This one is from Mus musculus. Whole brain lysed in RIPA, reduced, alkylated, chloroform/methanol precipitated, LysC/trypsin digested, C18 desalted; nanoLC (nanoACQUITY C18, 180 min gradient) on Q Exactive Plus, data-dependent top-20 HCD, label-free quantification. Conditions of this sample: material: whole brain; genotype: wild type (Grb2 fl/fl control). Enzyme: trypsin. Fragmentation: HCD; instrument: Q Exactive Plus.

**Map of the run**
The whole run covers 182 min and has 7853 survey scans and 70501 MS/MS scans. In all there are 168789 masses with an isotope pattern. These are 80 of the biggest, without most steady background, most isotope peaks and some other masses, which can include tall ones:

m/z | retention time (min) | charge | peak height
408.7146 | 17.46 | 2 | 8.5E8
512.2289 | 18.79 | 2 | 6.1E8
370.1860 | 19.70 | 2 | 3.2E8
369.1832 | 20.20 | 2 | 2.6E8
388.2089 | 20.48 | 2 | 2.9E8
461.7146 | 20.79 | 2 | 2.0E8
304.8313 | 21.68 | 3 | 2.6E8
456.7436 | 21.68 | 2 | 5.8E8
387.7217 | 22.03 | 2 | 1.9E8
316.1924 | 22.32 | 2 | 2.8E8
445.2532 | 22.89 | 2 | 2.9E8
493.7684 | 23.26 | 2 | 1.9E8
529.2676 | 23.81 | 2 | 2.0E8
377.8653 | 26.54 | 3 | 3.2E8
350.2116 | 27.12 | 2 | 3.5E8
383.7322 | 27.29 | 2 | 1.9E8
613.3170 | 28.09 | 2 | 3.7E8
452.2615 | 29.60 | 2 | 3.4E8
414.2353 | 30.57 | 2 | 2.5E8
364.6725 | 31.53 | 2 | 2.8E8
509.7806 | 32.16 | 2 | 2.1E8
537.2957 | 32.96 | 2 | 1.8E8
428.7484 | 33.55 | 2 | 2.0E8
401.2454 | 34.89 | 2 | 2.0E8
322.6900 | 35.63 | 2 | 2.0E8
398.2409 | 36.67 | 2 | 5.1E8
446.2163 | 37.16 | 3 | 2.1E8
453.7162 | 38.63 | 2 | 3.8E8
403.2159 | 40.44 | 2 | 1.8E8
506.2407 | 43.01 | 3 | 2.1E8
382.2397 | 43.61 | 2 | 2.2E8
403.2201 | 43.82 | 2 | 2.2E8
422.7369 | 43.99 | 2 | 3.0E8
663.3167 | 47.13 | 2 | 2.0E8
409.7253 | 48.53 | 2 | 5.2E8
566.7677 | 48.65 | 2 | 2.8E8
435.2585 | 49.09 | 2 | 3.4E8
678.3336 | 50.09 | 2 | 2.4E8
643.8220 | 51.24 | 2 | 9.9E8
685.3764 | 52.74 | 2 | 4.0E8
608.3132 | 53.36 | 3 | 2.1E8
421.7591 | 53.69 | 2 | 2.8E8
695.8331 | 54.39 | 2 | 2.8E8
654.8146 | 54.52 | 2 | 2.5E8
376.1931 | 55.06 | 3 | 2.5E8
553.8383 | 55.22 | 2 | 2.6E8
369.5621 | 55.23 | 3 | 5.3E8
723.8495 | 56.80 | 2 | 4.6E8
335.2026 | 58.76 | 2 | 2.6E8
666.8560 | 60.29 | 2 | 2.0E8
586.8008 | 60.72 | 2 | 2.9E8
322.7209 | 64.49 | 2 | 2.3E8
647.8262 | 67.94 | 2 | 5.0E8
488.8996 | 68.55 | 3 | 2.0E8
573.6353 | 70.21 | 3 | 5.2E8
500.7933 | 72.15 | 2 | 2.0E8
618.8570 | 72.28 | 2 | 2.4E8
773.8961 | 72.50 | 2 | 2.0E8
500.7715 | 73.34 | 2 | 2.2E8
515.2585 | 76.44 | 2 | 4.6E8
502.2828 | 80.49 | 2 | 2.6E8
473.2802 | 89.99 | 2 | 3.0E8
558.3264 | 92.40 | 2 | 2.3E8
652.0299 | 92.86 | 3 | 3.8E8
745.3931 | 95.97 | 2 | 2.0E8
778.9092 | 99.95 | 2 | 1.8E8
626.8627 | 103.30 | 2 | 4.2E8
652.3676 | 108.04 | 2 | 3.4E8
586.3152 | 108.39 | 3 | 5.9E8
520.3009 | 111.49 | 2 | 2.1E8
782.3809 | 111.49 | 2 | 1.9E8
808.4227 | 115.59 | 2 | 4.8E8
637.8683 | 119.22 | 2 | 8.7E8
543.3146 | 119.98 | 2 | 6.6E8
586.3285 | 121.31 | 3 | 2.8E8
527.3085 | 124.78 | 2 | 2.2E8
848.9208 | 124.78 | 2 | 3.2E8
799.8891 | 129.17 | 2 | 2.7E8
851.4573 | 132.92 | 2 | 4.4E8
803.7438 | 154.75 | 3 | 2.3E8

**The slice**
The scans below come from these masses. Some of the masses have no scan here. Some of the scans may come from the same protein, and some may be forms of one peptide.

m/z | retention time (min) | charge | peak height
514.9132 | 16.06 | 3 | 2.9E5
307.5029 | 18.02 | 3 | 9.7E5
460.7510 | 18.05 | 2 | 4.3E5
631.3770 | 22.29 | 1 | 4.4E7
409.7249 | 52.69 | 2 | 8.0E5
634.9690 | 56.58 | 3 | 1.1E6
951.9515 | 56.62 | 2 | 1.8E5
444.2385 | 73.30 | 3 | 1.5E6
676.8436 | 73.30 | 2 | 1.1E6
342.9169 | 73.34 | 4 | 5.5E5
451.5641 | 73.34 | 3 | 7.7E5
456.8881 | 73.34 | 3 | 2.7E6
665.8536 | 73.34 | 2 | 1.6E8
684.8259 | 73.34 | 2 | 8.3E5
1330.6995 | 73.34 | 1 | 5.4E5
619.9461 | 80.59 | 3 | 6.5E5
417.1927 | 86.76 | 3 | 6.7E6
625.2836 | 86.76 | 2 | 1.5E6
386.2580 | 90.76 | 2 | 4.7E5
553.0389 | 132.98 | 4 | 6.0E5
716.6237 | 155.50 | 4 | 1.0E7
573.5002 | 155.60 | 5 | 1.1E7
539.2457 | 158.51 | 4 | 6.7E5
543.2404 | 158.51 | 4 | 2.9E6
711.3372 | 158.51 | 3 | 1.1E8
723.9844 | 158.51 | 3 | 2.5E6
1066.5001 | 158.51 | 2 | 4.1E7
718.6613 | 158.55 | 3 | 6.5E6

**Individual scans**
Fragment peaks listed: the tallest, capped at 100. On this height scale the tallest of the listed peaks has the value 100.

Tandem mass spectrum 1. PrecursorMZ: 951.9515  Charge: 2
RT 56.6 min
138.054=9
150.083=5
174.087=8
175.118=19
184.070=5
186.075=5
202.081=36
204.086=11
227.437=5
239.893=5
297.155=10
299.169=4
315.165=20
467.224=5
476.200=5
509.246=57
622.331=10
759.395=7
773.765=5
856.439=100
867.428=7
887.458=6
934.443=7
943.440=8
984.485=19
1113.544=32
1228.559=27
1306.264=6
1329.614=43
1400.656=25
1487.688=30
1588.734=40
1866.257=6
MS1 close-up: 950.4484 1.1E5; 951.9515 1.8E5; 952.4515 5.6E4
Putative peptide: NSITSATDEQPHIGNYR, almost certain
Ions assigned: {"174.087": "a2+", "175.118": "y1+", "184.070": "b2-H2O+", "202.081": "b2+", "297.155": "b3-H2O+", "315.165": "b3+", "509.246": "y4+", "622.331": "y5+", "759.395": "y6+", "856.439": "y7+", "943.440": "precursor-NH3++", "984.485": "y8+", "1113.544": "y9+", "1228.559": "y10+", "1329.614": "y11+", "1400.656": "y12+", "1487.688": "y13+", "1588.734": "y14+"}

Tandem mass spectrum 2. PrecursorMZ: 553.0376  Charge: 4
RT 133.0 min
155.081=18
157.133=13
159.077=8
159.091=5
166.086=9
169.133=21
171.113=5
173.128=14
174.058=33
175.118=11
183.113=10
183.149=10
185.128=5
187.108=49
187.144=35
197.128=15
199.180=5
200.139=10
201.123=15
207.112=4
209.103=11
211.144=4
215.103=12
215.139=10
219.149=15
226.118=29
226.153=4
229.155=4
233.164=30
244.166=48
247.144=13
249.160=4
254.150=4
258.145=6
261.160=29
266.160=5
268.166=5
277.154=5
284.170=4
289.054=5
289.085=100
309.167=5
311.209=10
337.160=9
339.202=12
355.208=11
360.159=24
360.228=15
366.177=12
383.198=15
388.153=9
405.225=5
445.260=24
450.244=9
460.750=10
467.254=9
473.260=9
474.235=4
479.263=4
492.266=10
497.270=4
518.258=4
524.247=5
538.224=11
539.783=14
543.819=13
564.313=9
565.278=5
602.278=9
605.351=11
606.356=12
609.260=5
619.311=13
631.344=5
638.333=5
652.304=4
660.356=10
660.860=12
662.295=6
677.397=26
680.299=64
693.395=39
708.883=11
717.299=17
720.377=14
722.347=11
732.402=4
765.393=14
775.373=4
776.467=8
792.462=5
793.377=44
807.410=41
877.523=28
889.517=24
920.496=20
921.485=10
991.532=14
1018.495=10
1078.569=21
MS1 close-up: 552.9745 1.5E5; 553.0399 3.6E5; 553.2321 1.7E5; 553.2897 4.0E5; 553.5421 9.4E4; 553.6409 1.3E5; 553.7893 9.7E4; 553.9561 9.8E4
Putative peptide: AAGHLDDLPGALSALSDLHAHK, almost certain
Ions assigned: {"226.118": "PGA internal", "266.160": "y2-H2O+", "268.166": "LPG internal", "284.170": "y2+", "309.167": "a4+", "337.160": "b4+", "339.202": "LPGA internal", "355.208": "y3+", "366.177": "HLD internal", "450.244": "b5+", "460.750": "y8++", "474.235": "b10++", "492.266": "y4+", "497.270": "PGALSA internal", "539.783": "y10++", "565.278": "b6+", "605.351": "y5+", "652.304": "a7+", "660.356": "y13++", "660.860": "y13++ M+1", "662.295": "b7-H2O+", "680.299": "b7+", "708.883": "y14++", "720.377": "y6+", "775.373": "b8-H2O+", "793.377": "b8+", "807.410": "y7+", "920.496": "y8+", "991.532": "y9+", "1018.495": "b11+", "1078.569": "y10+"}

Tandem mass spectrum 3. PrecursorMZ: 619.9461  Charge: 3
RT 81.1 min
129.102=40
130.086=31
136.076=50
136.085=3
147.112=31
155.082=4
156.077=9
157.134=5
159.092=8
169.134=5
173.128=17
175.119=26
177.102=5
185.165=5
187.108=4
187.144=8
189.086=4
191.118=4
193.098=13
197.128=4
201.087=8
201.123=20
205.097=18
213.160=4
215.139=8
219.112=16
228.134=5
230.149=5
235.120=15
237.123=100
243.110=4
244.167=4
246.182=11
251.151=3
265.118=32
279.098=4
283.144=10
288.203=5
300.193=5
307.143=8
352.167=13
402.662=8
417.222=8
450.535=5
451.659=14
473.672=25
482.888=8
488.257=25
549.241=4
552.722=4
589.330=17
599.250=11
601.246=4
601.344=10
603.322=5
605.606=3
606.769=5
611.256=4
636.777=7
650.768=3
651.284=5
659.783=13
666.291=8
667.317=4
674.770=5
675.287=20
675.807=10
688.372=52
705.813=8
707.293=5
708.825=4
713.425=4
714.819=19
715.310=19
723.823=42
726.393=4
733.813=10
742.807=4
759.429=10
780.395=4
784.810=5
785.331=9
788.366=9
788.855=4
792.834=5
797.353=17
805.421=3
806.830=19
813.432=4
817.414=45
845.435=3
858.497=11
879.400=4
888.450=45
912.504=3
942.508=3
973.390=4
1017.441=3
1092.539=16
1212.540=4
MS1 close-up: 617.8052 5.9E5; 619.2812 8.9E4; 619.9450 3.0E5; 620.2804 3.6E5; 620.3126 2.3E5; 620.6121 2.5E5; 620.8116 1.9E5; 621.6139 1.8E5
Putative peptide: TYFPHFDVSHGSAQVK plus a calcium ion in place of two protons (+37.947 Da), site not determined, highly likely
Ions assigned: {"129.102": "y1-H2O+", "130.086": "y1-NH3+", "136.076": "imm. Y", "147.112": "y1+", "187.108": "VS internal", "228.134": "QV internal", "235.120": "PH internal", "237.123": "a2+", "246.182": "y2+", "265.118": "b2+", "473.672": "b7++", "482.888": "y13+++", "589.330": "y6+", "606.769": "y11++", "666.291": "y12-H2O++", "675.287": "y12++", "707.293": "b12++", "714.819": "y13-H2O++", "715.310": "y13-NH3++", "723.823": "y13++", "726.393": "y7+", "742.807": "b13++", "788.366": "y14-H2O++", "788.855": "y14-NH3++", "797.353": "y14++", "806.830": "b14++", "813.432": "y8+", "912.504": "y9+", "1212.540": "y11+"}

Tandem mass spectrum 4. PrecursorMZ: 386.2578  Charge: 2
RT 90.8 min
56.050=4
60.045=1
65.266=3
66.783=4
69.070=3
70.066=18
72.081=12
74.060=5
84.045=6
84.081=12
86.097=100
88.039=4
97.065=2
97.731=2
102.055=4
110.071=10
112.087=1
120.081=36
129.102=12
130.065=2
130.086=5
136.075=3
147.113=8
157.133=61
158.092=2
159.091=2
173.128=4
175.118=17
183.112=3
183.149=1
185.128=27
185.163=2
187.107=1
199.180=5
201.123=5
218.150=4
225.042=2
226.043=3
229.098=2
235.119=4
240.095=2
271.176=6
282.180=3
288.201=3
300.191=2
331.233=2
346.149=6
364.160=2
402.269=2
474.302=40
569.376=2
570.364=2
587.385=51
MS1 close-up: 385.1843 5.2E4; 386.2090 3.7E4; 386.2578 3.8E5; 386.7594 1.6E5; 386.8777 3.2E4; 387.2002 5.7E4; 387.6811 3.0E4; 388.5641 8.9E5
Putative peptide: ALLSVLR, highly likely
Ions assigned: {"60.045": "imm. S", "72.081": "imm. V", "86.097": "imm. L/I", "112.087": "imm. R-NH3", "157.133": "a2+", "158.092": "y1-NH3+", "173.128": "LS-CO internal", "175.118": "y1+", "183.112": "LS-H2O internal", "185.128": "b2+", "187.107": "SV internal", "201.123": "LS internal", "271.176": "y2-NH3+", "282.180": "LSV-H2O internal", "288.201": "y2+", "300.191": "LSV internal", "474.302": "y4+", "569.376": "y5-H2O+", "570.364": "y5-NH3+", "587.385": "y5+"}

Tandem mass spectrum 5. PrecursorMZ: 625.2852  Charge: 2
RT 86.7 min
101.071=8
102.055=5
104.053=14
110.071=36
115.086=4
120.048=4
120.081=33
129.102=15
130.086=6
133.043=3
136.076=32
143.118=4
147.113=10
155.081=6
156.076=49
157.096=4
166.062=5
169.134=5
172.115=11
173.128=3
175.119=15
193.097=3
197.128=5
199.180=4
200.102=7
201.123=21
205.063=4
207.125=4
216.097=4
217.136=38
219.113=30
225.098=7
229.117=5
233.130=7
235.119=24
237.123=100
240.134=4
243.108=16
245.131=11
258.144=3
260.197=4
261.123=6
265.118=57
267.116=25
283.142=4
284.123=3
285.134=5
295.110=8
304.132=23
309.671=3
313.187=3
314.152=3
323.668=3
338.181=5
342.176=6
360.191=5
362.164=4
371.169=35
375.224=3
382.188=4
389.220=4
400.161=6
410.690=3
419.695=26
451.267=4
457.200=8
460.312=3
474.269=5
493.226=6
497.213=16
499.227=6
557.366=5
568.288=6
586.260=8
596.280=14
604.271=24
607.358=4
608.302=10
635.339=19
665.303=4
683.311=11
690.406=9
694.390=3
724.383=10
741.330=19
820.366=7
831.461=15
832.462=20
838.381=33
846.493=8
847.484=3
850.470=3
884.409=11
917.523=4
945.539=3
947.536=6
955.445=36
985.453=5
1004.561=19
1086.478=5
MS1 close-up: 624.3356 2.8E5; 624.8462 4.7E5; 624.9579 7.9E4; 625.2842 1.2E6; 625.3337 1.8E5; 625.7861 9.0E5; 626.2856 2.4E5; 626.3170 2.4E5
Relative to scan 3, this peptide measures about 608.26 Da lighter. Shared peaks include that scan's b2+. Shifted by that mass, divided by the ion's charge: that scan's y11+ to 604.271 (y5+ here), y13++ to 419.695 (y7++ here), y14++ to 493.226 (y8++ here).
Putative peptide: TYFPHFDVSH, almost certain
Ions assigned: {"110.071": "imm. H", "120.081": "imm. F", "136.076": "imm. Y", "156.076": "y1+", "207.125": "PH-CO internal", "225.098": "y2-H2O+", "235.119": "PH internal", "237.123": "a2+", "243.108": "y2+", "265.118": "b2+", "285.134": "HF internal", "342.176": "y3+", "362.164": "y6-H2O++", "371.169": "y6++", "382.188": "FPH internal", "400.161": "HFD internal", "410.690": "y7-H2O++", "419.695": "y7++", "457.200": "y4+", "493.226": "y8++", "497.213": "PHFD internal", "499.227": "HFDV internal", "586.260": "y5-H2O+", "596.280": "PHFDV internal", "604.271": "y5+", "683.311": "PHFDVS internal", "741.330": "y6+", "820.366": "y7-H2O+", "838.381": "y7+", "985.453": "y8+"}

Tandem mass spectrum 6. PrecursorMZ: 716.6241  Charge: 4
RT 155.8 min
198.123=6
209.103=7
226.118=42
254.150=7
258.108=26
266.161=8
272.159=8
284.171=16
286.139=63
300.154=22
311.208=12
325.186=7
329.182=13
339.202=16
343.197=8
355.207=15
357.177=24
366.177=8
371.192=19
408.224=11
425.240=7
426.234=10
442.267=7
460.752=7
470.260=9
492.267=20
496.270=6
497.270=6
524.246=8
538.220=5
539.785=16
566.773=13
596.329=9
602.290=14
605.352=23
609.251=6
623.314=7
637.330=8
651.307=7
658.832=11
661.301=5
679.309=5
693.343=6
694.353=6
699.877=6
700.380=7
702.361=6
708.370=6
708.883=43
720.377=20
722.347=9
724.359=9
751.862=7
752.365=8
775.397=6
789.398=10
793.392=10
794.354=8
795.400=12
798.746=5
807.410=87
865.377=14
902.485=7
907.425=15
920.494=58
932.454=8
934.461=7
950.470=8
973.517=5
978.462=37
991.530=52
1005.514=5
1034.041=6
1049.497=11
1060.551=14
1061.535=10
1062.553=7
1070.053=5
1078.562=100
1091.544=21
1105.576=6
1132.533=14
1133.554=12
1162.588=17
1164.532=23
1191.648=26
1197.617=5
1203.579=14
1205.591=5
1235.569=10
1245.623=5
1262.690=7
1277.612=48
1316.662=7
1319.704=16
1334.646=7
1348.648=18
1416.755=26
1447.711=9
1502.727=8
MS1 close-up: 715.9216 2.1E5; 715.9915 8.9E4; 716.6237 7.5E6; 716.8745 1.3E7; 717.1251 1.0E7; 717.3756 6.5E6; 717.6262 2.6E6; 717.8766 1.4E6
Against scan 2, the neutral mass is about 654.35 Da heavier. The peaks in common include that scan's y6+, y7+, y8+, y8++, y9+, y10+, y10++ and y14++. Moved by the same mass: scan 2's b8+ to 1447.711 (b15+ here).
Putative peptide: VADALANAAGHLDDLPGALSALSDLHAHK, almost certain
Ions assigned: {"209.103": "HA internal", "226.118": "PGA internal", "254.150": "ALS-H2O internal", "258.108": "ADA internal", "266.161": "y2-H2O+", "272.159": "ALS internal", "284.171": "y2+", "286.139": "b3+", "300.154": "DAL internal", "329.182": "a4+", "339.202": "LPGA internal", "343.197": "ALSA internal", "355.207": "y3+", "357.177": "b4+", "366.177": "HLD internal", "371.192": "ADAL internal", "426.234": "PGALS internal", "442.267": "a5+", "460.752": "y8++", "470.260": "b5+", "492.267": "y4+", "496.270": "y9++", "497.270": "PGALSA internal", "539.785": "y10++", "596.329": "y11++", "605.352": "y5+", "637.330": "b7-H2O+", "699.877": "y14-H2O++", "700.380": "y14-H2O++ M+1", "702.361": "y6-H2O+", "708.370": "b8-H2O+", "708.883": "y14++", "720.377": "y6+", "724.359": "b15++", "789.398": "y7-H2O+", "798.746": "y24+++", "807.410": "y7+", "902.485": "y8-H2O+", "920.494": "y8+", "973.517": "y9-H2O+", "991.530": "y9+", "1005.514": "y19++", "1034.041": "y20++", "1060.551": "y10-H2O+", "1061.535": "y10-NH3+", "1078.562": "y10+", "1191.648": "y11+", "1197.617": "y24++", "1262.690": "y12+", "1319.704": "y13+", "1416.755": "y14+", "1447.711": "b15+"}

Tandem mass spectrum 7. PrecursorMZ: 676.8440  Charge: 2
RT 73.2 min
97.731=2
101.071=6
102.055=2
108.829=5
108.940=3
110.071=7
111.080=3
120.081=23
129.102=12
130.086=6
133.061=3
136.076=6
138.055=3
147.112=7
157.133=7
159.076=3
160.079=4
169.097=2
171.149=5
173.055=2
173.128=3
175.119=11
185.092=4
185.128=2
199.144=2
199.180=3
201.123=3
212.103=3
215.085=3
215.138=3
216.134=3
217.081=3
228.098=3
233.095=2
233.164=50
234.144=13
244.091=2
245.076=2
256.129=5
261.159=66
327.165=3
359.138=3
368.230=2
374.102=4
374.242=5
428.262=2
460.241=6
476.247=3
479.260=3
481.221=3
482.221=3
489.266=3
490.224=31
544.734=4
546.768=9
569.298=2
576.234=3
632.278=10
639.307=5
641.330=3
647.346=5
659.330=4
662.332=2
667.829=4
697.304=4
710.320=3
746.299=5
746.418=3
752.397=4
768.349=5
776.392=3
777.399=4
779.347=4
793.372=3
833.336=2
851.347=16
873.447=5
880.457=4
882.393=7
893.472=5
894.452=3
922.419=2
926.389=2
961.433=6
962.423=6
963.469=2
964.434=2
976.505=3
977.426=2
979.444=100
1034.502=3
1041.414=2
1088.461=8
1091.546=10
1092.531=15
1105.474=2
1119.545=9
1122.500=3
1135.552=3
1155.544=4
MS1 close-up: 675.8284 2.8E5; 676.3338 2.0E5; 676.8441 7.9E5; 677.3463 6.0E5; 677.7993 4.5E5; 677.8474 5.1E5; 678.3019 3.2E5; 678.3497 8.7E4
Putative peptide: FLIPNASQPESK with a sodium ion in place of a proton (+21.982 Da) (unlocalised), highly likely
Ions assigned: {"101.071": "imm. Q", "120.081": "imm. F", "129.102": "y1-H2O+", "130.086": "y1-NH3+", "147.112": "y1+", "159.076": "AS internal", "212.103": "PN internal", "216.134": "y2-H2O+", "233.164": "a2+", "234.144": "y2+", "261.159": "b2+", "374.242": "b3+", "481.221": "y9-H2O++", "482.221": "y4+", "490.224": "y9++", "546.768": "y10++", "697.304": "y6+", "768.349": "y7+", "882.393": "y8+", "961.433": "y9-H2O+", "962.423": "y9-NH3+", "979.444": "y9+", "1091.546": "a10+", "1092.531": "y10+", "1119.545": "b10+"}

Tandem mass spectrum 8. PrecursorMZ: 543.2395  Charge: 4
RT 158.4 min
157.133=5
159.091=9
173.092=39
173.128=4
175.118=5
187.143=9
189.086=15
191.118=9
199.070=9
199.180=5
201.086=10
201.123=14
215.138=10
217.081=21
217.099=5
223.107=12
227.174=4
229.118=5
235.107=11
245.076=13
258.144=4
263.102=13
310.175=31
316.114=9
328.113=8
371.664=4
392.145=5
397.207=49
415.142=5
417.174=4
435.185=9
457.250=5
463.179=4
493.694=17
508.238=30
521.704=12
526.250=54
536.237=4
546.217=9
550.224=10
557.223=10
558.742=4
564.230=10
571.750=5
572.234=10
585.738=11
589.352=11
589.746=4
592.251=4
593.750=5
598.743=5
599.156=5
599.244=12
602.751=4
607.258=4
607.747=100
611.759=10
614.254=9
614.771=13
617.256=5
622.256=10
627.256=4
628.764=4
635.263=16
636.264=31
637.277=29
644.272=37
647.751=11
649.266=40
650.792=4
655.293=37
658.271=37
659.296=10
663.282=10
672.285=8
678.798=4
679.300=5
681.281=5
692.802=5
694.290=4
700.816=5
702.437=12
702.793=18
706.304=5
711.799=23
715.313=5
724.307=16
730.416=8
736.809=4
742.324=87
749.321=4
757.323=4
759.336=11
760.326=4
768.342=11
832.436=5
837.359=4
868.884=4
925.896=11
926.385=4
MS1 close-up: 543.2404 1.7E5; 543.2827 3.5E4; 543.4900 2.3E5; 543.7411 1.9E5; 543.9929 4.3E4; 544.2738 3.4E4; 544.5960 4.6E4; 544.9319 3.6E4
Putative peptide: TAFDEAIAELDTLSEESYK and a calcium ion in place of two protons (+37.947 Da), position not fixed by the fragments, highly likely
Ions assigned: {"173.092": "b2+", "310.175": "y2+", "316.114": "DEA internal", "371.664": "y6++", "392.145": "FDE internal", "397.207": "y3+", "417.174": "b4-H2O+", "435.185": "b4+", "463.179": "AFDE internal", "508.238": "y4-H2O+", "526.250": "y4+", "536.237": "a5+", "546.217": "b5-H2O+", "564.230": "b5+", "617.256": "b6-H2O+", "635.263": "b6+", "637.277": "y5-H2O+", "655.293": "y5+", "702.793": "y12-H2O++", "711.799": "y12++", "724.307": "y6-H2O+", "742.324": "y6+", "759.336": "y13-H2O++", "768.342": "y13++", "925.896": "y16++"}

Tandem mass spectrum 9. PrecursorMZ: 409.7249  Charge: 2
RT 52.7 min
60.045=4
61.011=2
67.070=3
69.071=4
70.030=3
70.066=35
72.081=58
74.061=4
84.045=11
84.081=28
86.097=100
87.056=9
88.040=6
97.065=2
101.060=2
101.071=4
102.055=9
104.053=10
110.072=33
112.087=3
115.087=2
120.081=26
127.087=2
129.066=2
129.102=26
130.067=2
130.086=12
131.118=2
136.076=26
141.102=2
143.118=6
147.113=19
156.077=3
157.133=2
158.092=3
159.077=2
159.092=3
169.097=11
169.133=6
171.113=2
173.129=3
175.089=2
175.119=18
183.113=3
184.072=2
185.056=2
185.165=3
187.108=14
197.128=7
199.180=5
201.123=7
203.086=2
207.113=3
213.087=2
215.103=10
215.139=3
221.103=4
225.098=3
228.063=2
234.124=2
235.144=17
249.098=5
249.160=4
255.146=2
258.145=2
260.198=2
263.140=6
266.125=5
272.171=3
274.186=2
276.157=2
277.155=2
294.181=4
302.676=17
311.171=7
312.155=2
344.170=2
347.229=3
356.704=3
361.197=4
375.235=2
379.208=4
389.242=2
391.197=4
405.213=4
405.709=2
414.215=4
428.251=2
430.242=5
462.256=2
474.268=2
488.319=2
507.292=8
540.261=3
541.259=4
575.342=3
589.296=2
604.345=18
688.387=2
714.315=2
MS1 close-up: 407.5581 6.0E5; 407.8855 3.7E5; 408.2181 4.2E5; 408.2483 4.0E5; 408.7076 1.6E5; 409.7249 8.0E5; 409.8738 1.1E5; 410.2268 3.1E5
Putative peptide: VDPVNFK, highly likely
Ions assigned: {"70.066": "imm. P", "72.081": "imm. V", "84.081": "imm. K-NH3", "87.056": "imm. N", "88.040": "imm. D", "120.081": "imm. F", "129.102": "y1-H2O+", "130.086": "y1-NH3+", "147.113": "y1+", "187.108": "a2+", "215.103": "b2+", "277.155": "y2-NH3+", "294.181": "y2+", "302.676": "y5++", "311.171": "PVN internal", "312.155": "b3+", "391.197": "y3-NH3+", "507.292": "y4+", "604.345": "y5+"}

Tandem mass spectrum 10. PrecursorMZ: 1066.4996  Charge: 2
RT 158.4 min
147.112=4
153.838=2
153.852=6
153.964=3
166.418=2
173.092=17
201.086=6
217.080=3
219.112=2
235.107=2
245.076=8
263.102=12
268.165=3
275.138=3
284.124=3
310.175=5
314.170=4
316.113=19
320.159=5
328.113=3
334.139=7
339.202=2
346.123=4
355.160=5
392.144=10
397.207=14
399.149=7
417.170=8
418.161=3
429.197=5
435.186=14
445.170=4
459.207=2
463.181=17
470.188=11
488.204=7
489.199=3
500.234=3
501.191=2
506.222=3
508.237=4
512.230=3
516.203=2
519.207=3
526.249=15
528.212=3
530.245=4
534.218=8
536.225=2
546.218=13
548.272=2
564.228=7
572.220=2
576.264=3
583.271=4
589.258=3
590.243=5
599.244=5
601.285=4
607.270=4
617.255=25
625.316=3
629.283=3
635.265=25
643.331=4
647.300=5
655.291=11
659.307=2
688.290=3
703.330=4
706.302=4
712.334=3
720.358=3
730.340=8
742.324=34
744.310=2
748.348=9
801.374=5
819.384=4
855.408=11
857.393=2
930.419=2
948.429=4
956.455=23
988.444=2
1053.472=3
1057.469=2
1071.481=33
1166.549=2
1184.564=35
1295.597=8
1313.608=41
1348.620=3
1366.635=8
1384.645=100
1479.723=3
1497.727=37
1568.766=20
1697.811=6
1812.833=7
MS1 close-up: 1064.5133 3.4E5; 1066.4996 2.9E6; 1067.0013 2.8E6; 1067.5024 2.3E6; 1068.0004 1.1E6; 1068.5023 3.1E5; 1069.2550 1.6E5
Compared with scan 8, this peptide measures about 37.94 Da lighter. Shared peaks include that scan's b4+, b5+, b6+, y2+, y3+, y4+, y5+ and y6+.
Putative peptide: TAFDEAIAELDTLSEESYK, almost certain
Ions assigned: {"147.112": "y1+", "173.092": "b2+", "201.086": "EA internal", "217.080": "DT internal", "219.112": "AF internal", "235.107": "FD-CO internal", "245.076": "DE internal", "263.102": "FD internal", "310.175": "y2+", "314.170": "EAI internal", "316.113": "DEA internal", "320.159": "b3+", "328.113": "SEE-H2O internal", "334.139": "AFD internal", "346.123": "SEE internal", "392.144": "FDE internal", "397.207": "y3+", "429.197": "DEAI internal", "435.186": "b4+", "459.207": "ELDT internal", "463.181": "AFDE internal", "508.237": "y4-H2O+", "526.249": "y4+", "546.218": "b5-H2O+", "564.228": "b5+", "607.270": "a6+", "617.255": "b6-H2O+", "635.265": "b6+", "655.291": "y5+", "720.358": "a7+", "730.340": "b7-H2O+", "742.324": "y6+", "748.348": "b7+", "801.374": "b8-H2O+", "819.384": "b8+", "855.408": "y7+", "930.419": "b9-H2O+", "948.429": "b9+", "956.455": "y8+", "1053.472": "y9-H2O+", "1071.481": "y9+", "1166.549": "y10-H2O+", "1184.564": "y10+", "1295.597": "y11-H2O+", "1313.608": "y11+", "1366.635": "y12-H2O+", "1384.645": "y12+", "1479.723": "y13-H2O+", "1497.727": "y13+", "1568.766": "y14+", "1697.811": "y15+", "1812.833": "y16+"}

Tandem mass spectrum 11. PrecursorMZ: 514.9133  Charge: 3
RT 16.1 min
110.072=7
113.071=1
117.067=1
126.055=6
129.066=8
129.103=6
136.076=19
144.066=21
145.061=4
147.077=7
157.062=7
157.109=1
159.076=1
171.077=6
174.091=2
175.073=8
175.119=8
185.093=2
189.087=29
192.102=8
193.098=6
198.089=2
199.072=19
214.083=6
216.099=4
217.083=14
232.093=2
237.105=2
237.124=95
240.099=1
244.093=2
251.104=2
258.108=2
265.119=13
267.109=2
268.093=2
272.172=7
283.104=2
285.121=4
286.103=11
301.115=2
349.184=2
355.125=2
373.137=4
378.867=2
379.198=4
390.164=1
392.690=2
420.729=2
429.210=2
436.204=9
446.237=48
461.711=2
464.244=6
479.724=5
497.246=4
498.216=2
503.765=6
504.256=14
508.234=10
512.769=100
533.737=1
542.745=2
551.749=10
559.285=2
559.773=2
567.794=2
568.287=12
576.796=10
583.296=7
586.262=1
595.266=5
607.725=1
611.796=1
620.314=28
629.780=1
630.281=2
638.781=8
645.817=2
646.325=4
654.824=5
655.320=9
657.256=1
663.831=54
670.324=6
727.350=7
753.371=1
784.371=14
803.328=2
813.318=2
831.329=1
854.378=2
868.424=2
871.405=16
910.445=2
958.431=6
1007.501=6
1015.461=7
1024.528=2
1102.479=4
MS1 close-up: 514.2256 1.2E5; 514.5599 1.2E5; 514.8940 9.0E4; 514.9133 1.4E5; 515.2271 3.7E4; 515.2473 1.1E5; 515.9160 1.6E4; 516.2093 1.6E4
Putative peptide: DTSSQPSSTSHRPR, almost certain
Ions assigned: {"110.072": "imm. H", "147.077": "SS-CO internal", "157.062": "SS-H2O internal", "157.109": "y1-H2O+", "175.073": "SS internal", "175.119": "y1+", "185.093": "PS internal", "189.087": "a2+", "198.089": "SQ-H2O internal", "199.072": "b2-H2O+", "216.099": "SQ internal", "217.083": "b2+", "272.172": "y2+", "286.103": "b3-H2O+", "373.137": "b4-H2O+", "420.729": "y7++", "464.244": "y8++", "503.765": "y9-H2O++", "504.256": "y9-NH3++", "512.769": "y9++", "567.794": "y10-H2O++", "568.287": "y10-NH3++", "576.796": "y10++", "611.796": "y11-NH3++", "620.314": "y11++", "654.824": "y12-H2O++", "655.320": "y12-NH3++", "663.831": "y12++", "910.445": "y8-NH3+", "1007.501": "y9-NH3+", "1024.528": "y9+"}

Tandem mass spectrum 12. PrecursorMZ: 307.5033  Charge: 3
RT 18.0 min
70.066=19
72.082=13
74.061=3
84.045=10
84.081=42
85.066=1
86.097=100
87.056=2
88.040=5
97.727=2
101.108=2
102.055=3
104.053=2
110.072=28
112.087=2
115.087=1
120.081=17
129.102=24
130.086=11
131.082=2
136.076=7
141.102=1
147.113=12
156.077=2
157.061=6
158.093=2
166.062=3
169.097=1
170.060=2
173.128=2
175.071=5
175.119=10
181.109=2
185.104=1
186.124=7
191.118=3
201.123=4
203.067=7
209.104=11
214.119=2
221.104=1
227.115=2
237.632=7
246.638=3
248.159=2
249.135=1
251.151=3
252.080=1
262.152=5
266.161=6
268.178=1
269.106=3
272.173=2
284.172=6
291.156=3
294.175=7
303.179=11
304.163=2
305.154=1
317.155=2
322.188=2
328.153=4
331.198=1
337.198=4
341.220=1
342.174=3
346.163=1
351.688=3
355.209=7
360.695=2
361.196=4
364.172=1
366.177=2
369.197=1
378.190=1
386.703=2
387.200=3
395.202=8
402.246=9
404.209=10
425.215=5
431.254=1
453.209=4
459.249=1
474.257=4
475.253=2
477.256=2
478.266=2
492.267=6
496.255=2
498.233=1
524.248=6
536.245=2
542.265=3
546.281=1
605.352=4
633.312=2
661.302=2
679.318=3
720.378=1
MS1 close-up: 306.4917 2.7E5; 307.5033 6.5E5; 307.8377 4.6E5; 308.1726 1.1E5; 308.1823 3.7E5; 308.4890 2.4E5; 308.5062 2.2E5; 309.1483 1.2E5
Compared with scan 2, this peptide measures about 1288.63 Da lighter. The peaks in common include scan 2's y2+, y3+, y4+, y5+ and y6+.
Putative peptide: LSDLHAHK, almost certain
Ions assigned: {"74.061": "y1++", "84.081": "imm. K-NH3", "86.097": "imm. L/I", "88.040": "imm. D", "101.108": "imm. K", "110.072": "imm. H", "129.102": "y1-H2O+", "130.086": "y1-NH3+", "147.113": "y1+", "173.128": "a2+", "201.123": "b2+", "246.638": "y4++", "266.161": "y2-H2O+", "284.172": "y2+", "303.179": "y5++", "322.188": "LHA internal", "337.198": "y3-H2O+", "346.163": "HAH internal", "351.688": "y6-H2O++", "355.209": "y3+", "360.695": "y6++", "366.177": "DLH internal", "395.202": "y7-H2O++", "404.209": "y7++", "453.209": "SDLH internal", "459.249": "LHAH internal", "474.257": "y4-H2O+", "492.267": "y4+", "605.352": "y5+", "720.378": "y6+"}

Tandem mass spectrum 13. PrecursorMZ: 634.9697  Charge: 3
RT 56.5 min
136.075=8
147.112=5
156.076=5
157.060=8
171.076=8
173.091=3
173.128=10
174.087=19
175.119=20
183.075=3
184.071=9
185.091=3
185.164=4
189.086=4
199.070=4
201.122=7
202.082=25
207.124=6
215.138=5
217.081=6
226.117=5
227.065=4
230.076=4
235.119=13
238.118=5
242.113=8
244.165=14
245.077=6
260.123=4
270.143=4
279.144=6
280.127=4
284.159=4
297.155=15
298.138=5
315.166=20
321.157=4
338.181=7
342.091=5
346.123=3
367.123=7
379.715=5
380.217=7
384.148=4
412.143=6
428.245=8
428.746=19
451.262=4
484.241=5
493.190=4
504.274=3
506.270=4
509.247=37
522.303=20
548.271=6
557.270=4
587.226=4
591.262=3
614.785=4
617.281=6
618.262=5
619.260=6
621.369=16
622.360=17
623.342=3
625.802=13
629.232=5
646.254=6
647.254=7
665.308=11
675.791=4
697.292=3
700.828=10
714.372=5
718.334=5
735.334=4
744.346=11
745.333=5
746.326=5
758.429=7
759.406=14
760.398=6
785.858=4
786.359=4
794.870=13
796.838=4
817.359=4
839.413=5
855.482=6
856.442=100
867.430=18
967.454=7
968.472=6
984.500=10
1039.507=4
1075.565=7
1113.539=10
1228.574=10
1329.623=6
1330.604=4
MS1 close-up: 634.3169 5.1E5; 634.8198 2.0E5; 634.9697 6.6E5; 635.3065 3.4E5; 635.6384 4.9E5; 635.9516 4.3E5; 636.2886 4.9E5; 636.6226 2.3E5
Same neutral mass as scan 1, in a different charge state and at about the same time. The peaks in common include that scan's b3+, y1+, y4+, y7+, y8+, y9+, y10+ and y11+.
Putative peptide: NSITSATDEQPHIGNYR, almost certain
Ions assigned: {"136.075": "imm. Y", "171.076": "TS-H2O internal", "173.091": "AT internal", "173.128": "SI-CO internal", "174.087": "a2+", "175.119": "y1+", "184.071": "b2-H2O+", "189.086": "TS internal", "199.070": "TD-H2O internal", "201.122": "SI internal", "202.082": "b2+", "207.124": "PH-CO internal", "215.138": "IT internal", "217.081": "TD internal", "226.117": "QP internal", "227.065": "DE-H2O internal", "235.119": "PH internal", "242.113": "TSA-H2O internal", "245.077": "DE internal", "260.123": "TSA internal", "297.155": "b3-H2O+", "298.138": "b3-NH3+", "315.166": "b3+", "321.157": "y2-NH3+", "338.181": "y2+", "346.123": "TDE internal", "484.241": "y8-NH3++", "509.247": "y4+", "548.271": "y9-H2O++", "557.270": "y9++", "614.785": "y10++", "665.308": "y11++", "700.828": "y12++", "735.334": "y13-H2O++", "744.346": "y13++", "785.858": "y14-H2O++", "786.359": "y14-NH3++", "794.870": "y14++", "839.413": "y7-NH3+", "856.442": "y7+", "984.500": "y8+", "1113.539": "y9+", "1228.574": "y10+", "1329.623": "y11+"}

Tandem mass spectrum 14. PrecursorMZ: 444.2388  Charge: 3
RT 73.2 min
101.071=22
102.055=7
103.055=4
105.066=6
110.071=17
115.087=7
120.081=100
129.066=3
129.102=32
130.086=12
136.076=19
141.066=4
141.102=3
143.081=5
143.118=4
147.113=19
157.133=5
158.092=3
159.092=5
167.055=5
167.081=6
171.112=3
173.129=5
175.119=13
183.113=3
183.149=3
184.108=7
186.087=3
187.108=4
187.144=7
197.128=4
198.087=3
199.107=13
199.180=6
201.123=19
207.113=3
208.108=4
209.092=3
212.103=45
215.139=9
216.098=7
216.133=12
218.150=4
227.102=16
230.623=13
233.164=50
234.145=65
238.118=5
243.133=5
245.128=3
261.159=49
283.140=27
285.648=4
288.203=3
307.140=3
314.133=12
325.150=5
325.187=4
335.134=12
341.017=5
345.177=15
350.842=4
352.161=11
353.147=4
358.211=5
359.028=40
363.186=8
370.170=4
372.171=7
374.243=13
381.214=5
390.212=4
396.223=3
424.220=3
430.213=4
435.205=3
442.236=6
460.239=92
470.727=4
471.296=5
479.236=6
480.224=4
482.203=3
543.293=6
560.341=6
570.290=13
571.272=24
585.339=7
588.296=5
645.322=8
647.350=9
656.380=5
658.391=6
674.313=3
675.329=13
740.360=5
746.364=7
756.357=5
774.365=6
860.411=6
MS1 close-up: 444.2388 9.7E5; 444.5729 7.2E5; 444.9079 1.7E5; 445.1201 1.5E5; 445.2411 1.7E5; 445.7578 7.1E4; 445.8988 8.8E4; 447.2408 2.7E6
Compared with scan 7, this peptide measures about 21.98 Da lighter. Shared peaks include scan 7's b2+, b3+, y1+ and y2+. Moved by the same mass, divided by the ion's charge: scan 7's y4+ to 460.239, y6+ to 675.329, y7+ to 746.364, y8+ to 860.411, y9++ to 479.236.
Putative peptide: FLIPNASQPESK, almost certain
Ions assigned: {"101.071": "imm. Q", "102.055": "imm. E", "120.081": "imm. F", "129.102": "y1-H2O+", "130.086": "y1-NH3+", "147.113": "y1+", "158.092": "NA-CO internal", "184.108": "PN-CO internal", "186.087": "NA internal", "198.087": "SQ-H2O internal", "199.107": "PE-CO internal", "209.092": "PE-H2O internal", "212.103": "PN internal", "216.098": "SQ internal", "216.133": "y2-H2O+", "227.102": "PE internal", "230.623": "y4++", "233.164": "a2+", "234.145": "y2+", "261.159": "b2+", "283.140": "PNA internal", "285.648": "y5-H2O++", "314.133": "PES internal", "325.187": "IPN internal", "345.177": "y3-H2O+", "363.186": "y3+", "370.170": "PNAS internal", "374.243": "b3+", "396.223": "IPNA internal", "460.239": "y4+", "470.727": "y9-NH3++", "471.296": "b4+", "479.236": "y9++", "570.290": "y5-H2O+", "571.272": "y5-NH3+", "585.339": "b5+", "588.296": "y5+", "656.380": "b6+", "675.329": "y6+", "746.364": "y7+", "860.411": "y8+"}

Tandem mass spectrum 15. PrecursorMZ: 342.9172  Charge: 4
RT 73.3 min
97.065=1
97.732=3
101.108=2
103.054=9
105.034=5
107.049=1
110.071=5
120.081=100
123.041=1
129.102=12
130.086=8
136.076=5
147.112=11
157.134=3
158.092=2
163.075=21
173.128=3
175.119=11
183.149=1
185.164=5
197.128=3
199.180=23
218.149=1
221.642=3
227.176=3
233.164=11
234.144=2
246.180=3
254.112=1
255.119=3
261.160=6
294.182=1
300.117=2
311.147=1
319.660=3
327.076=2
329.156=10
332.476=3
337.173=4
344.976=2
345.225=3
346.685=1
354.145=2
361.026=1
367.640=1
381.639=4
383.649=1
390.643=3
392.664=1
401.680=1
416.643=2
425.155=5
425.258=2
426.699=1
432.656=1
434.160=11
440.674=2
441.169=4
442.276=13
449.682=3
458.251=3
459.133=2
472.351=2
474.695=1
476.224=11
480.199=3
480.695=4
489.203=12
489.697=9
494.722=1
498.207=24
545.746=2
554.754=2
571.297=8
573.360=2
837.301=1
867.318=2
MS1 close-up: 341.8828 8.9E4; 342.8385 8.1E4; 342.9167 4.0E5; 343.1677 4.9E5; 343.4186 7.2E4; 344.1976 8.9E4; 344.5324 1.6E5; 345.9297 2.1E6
Compared with scan 14, this peptide measures about 37.95 Da heavier. The peaks in common include scan 14's b2+, y1+ and y2+. Moved by the same mass, divided by the ion's charge: scan 14's y9++ to 498.207.
Putative peptide: FLIPNASQPESK, carrying a calcium ion in place of two protons (+37.947 Da) at an undetermined site, highly likely
Ions assigned: {"101.108": "imm. K", "120.081": "imm. F", "129.102": "y1-H2O+", "130.086": "y1-NH3+", "147.112": "y1+", "199.180": "LI-CO internal", "227.176": "LI internal", "233.164": "a2+", "234.144": "y2+", "261.160": "b2+", "392.664": "y7++", "440.674": "y8-H2O++", "441.169": "y8-NH3++", "449.682": "y8++", "489.203": "y9-H2O++", "489.697": "y9-NH3++", "498.207": "y9++", "545.746": "y10-H2O++", "554.754": "y10++"}

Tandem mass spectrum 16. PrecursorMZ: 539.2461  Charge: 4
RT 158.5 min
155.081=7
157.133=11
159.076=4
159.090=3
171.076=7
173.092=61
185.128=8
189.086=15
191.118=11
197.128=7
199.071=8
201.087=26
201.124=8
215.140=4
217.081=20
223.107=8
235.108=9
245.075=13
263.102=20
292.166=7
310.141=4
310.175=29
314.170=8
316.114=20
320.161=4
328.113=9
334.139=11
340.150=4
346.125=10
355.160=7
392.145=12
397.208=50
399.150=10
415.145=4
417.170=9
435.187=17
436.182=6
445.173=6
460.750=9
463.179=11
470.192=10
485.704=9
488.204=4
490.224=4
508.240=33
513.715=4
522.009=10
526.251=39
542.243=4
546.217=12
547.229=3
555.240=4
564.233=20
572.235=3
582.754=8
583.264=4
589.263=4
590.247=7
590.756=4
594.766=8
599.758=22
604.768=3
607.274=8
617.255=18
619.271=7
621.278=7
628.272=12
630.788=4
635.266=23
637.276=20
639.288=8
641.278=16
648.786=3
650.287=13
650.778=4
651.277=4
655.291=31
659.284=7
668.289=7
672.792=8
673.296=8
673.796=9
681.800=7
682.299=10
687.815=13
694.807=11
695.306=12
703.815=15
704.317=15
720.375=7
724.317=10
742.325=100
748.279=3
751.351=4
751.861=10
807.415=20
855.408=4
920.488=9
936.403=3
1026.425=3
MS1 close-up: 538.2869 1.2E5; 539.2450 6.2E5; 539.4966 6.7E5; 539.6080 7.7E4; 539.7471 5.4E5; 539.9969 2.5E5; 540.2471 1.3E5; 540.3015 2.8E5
Compared with scan 10, this peptide measures about 21.97 Da heavier. Shared peaks include scan 10's b5+, b6+, y2+, y3+, y4+, y5+, y6+ and y7+.
Putative peptide: TAFDEAIAELDTLSEESYK with a sodium ion in place of a proton (+21.982 Da) (unlocalised), highly likely
Ions assigned: {"155.081": "b2-H2O+", "157.133": "AI-CO internal", "173.092": "b2+", "185.128": "AI internal", "189.086": "SE-CO internal", "197.128": "TL-H2O internal", "199.071": "SE-H2O internal", "201.087": "EA internal", "201.124": "LS internal", "215.140": "TL internal", "217.081": "SE internal", "235.108": "FD-CO internal", "245.075": "DE internal", "263.102": "FD internal", "292.166": "a3+", "310.175": "y2+", "314.170": "EAI internal", "316.114": "DEA internal", "320.161": "b3+", "328.113": "SEE-H2O internal", "334.139": "AFD internal", "346.125": "SEE internal", "392.145": "FDE internal", "397.208": "y3+", "435.187": "b4+", "463.179": "AFDE internal", "508.240": "y4-H2O+", "526.251": "y4+", "546.217": "b5-H2O+", "564.233": "b5+", "594.766": "y10-H2O++", "607.274": "a6+", "617.255": "b6-H2O+", "635.266": "b6+", "637.276": "y5-H2O+", "655.291": "y5+", "694.807": "y12-H2O++", "695.306": "y12-NH3++", "703.815": "y12++", "704.317": "y12++ M+1", "724.317": "y6-H2O+", "742.325": "y6+", "751.351": "y13-H2O++", "855.408": "y7+"}

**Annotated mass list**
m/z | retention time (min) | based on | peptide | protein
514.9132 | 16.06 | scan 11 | DTSSQPSSTSHRPR | Wdfy3
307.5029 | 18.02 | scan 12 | LSDLHAHK | Hba (or a close relative)
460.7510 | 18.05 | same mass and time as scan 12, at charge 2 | LSDLHAHK | Hba (or a close relative)
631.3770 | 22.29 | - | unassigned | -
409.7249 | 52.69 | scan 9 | VDPVNFK | Hba (or a close relative)
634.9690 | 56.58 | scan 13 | NSITSATDEQPHIGNYR | Mark1
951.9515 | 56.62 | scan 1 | NSITSATDEQPHIGNYR | Mark1
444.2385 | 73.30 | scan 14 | FLIPNASQPESK | Ywhaz
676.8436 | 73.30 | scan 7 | FLIPNASQPESK + a sodium ion in place of a proton (+21.982 Da) (site open) | Ywhaz
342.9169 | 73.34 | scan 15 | FLIPNASQPESK plus a calcium ion in place of two protons (+37.947 Da), site not determined | Ywhaz
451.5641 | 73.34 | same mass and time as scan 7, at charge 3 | FLIPNASQPESK + a sodium ion in place of a proton (+21.982 Da) (site open) | Ywhaz
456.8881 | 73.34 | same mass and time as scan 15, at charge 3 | FLIPNASQPESK with a calcium ion in place of two protons (+37.947 Da); the site is not settled | Ywhaz
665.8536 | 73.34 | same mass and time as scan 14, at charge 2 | FLIPNASQPESK | Ywhaz
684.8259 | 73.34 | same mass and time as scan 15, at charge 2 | FLIPNASQPESK + a calcium ion in place of two protons (+37.947 Da) (site open) | Ywhaz
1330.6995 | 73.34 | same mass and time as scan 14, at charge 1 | FLIPNASQPESK | Ywhaz
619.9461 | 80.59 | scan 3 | TYFPHFDVSHGSAQVK and a calcium ion in place of two protons (+37.947 Da), position not fixed by the fragments | Hba (or a close relative)
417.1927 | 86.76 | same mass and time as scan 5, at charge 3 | TYFPHFDVSH | Hba (or a close relative)
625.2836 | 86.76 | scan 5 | TYFPHFDVSH | Hba (or a close relative)
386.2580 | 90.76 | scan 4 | ALLSVLR | Wdfy3
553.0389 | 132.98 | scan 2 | AAGHLDDLPGALSALSDLHAHK | Hba (or a close relative)
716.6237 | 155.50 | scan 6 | VADALANAAGHLDDLPGALSALSDLHAHK | a variant or close relative of Hba
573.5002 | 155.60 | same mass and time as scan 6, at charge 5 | VADALANAAGHLDDLPGALSALSDLHAHK | a variant or close relative of Hba
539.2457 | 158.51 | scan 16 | TAFDEAIAELDTLSEESYK with a sodium ion in place of a proton (+21.982 Da); the site is not settled | Ywhaz
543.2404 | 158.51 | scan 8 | TAFDEAIAELDTLSEESYK with a calcium ion in place of two protons (+37.947 Da); the site is not settled | Ywhaz
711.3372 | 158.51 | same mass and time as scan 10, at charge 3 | TAFDEAIAELDTLSEESYK | Ywhaz
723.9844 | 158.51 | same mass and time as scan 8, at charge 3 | TAFDEAIAELDTLSEESYK with a calcium ion in place of two protons (+37.947 Da) (unlocalised) | Ywhaz
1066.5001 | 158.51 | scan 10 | TAFDEAIAELDTLSEESYK | Ywhaz
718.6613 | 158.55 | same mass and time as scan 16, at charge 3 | TAFDEAIAELDTLSEESYK + a sodium ion in place of a proton (+21.982 Da) (site open) | Ywhaz

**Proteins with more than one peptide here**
- Scans 2, 3, 5, 6, 9 and 12: 6 peptides of Hemoglobin subunit alpha (Hba, P01942) or of its close relatives.
- Scans 4 and 11: 2 peptides of WD repeat and FYVE domain-containing protein 3 (Wdfy3, Q6VNB8). These scans cover residues 630-636 and 3281-3294 of its 3508 residues.
- Scans 7, 8, 10, 14, 15 and 16: 2 peptides of 14-3-3 protein zeta/delta (Ywhaz, P63101). These scans cover residues 104-115 and 194-212 of its 245 residues.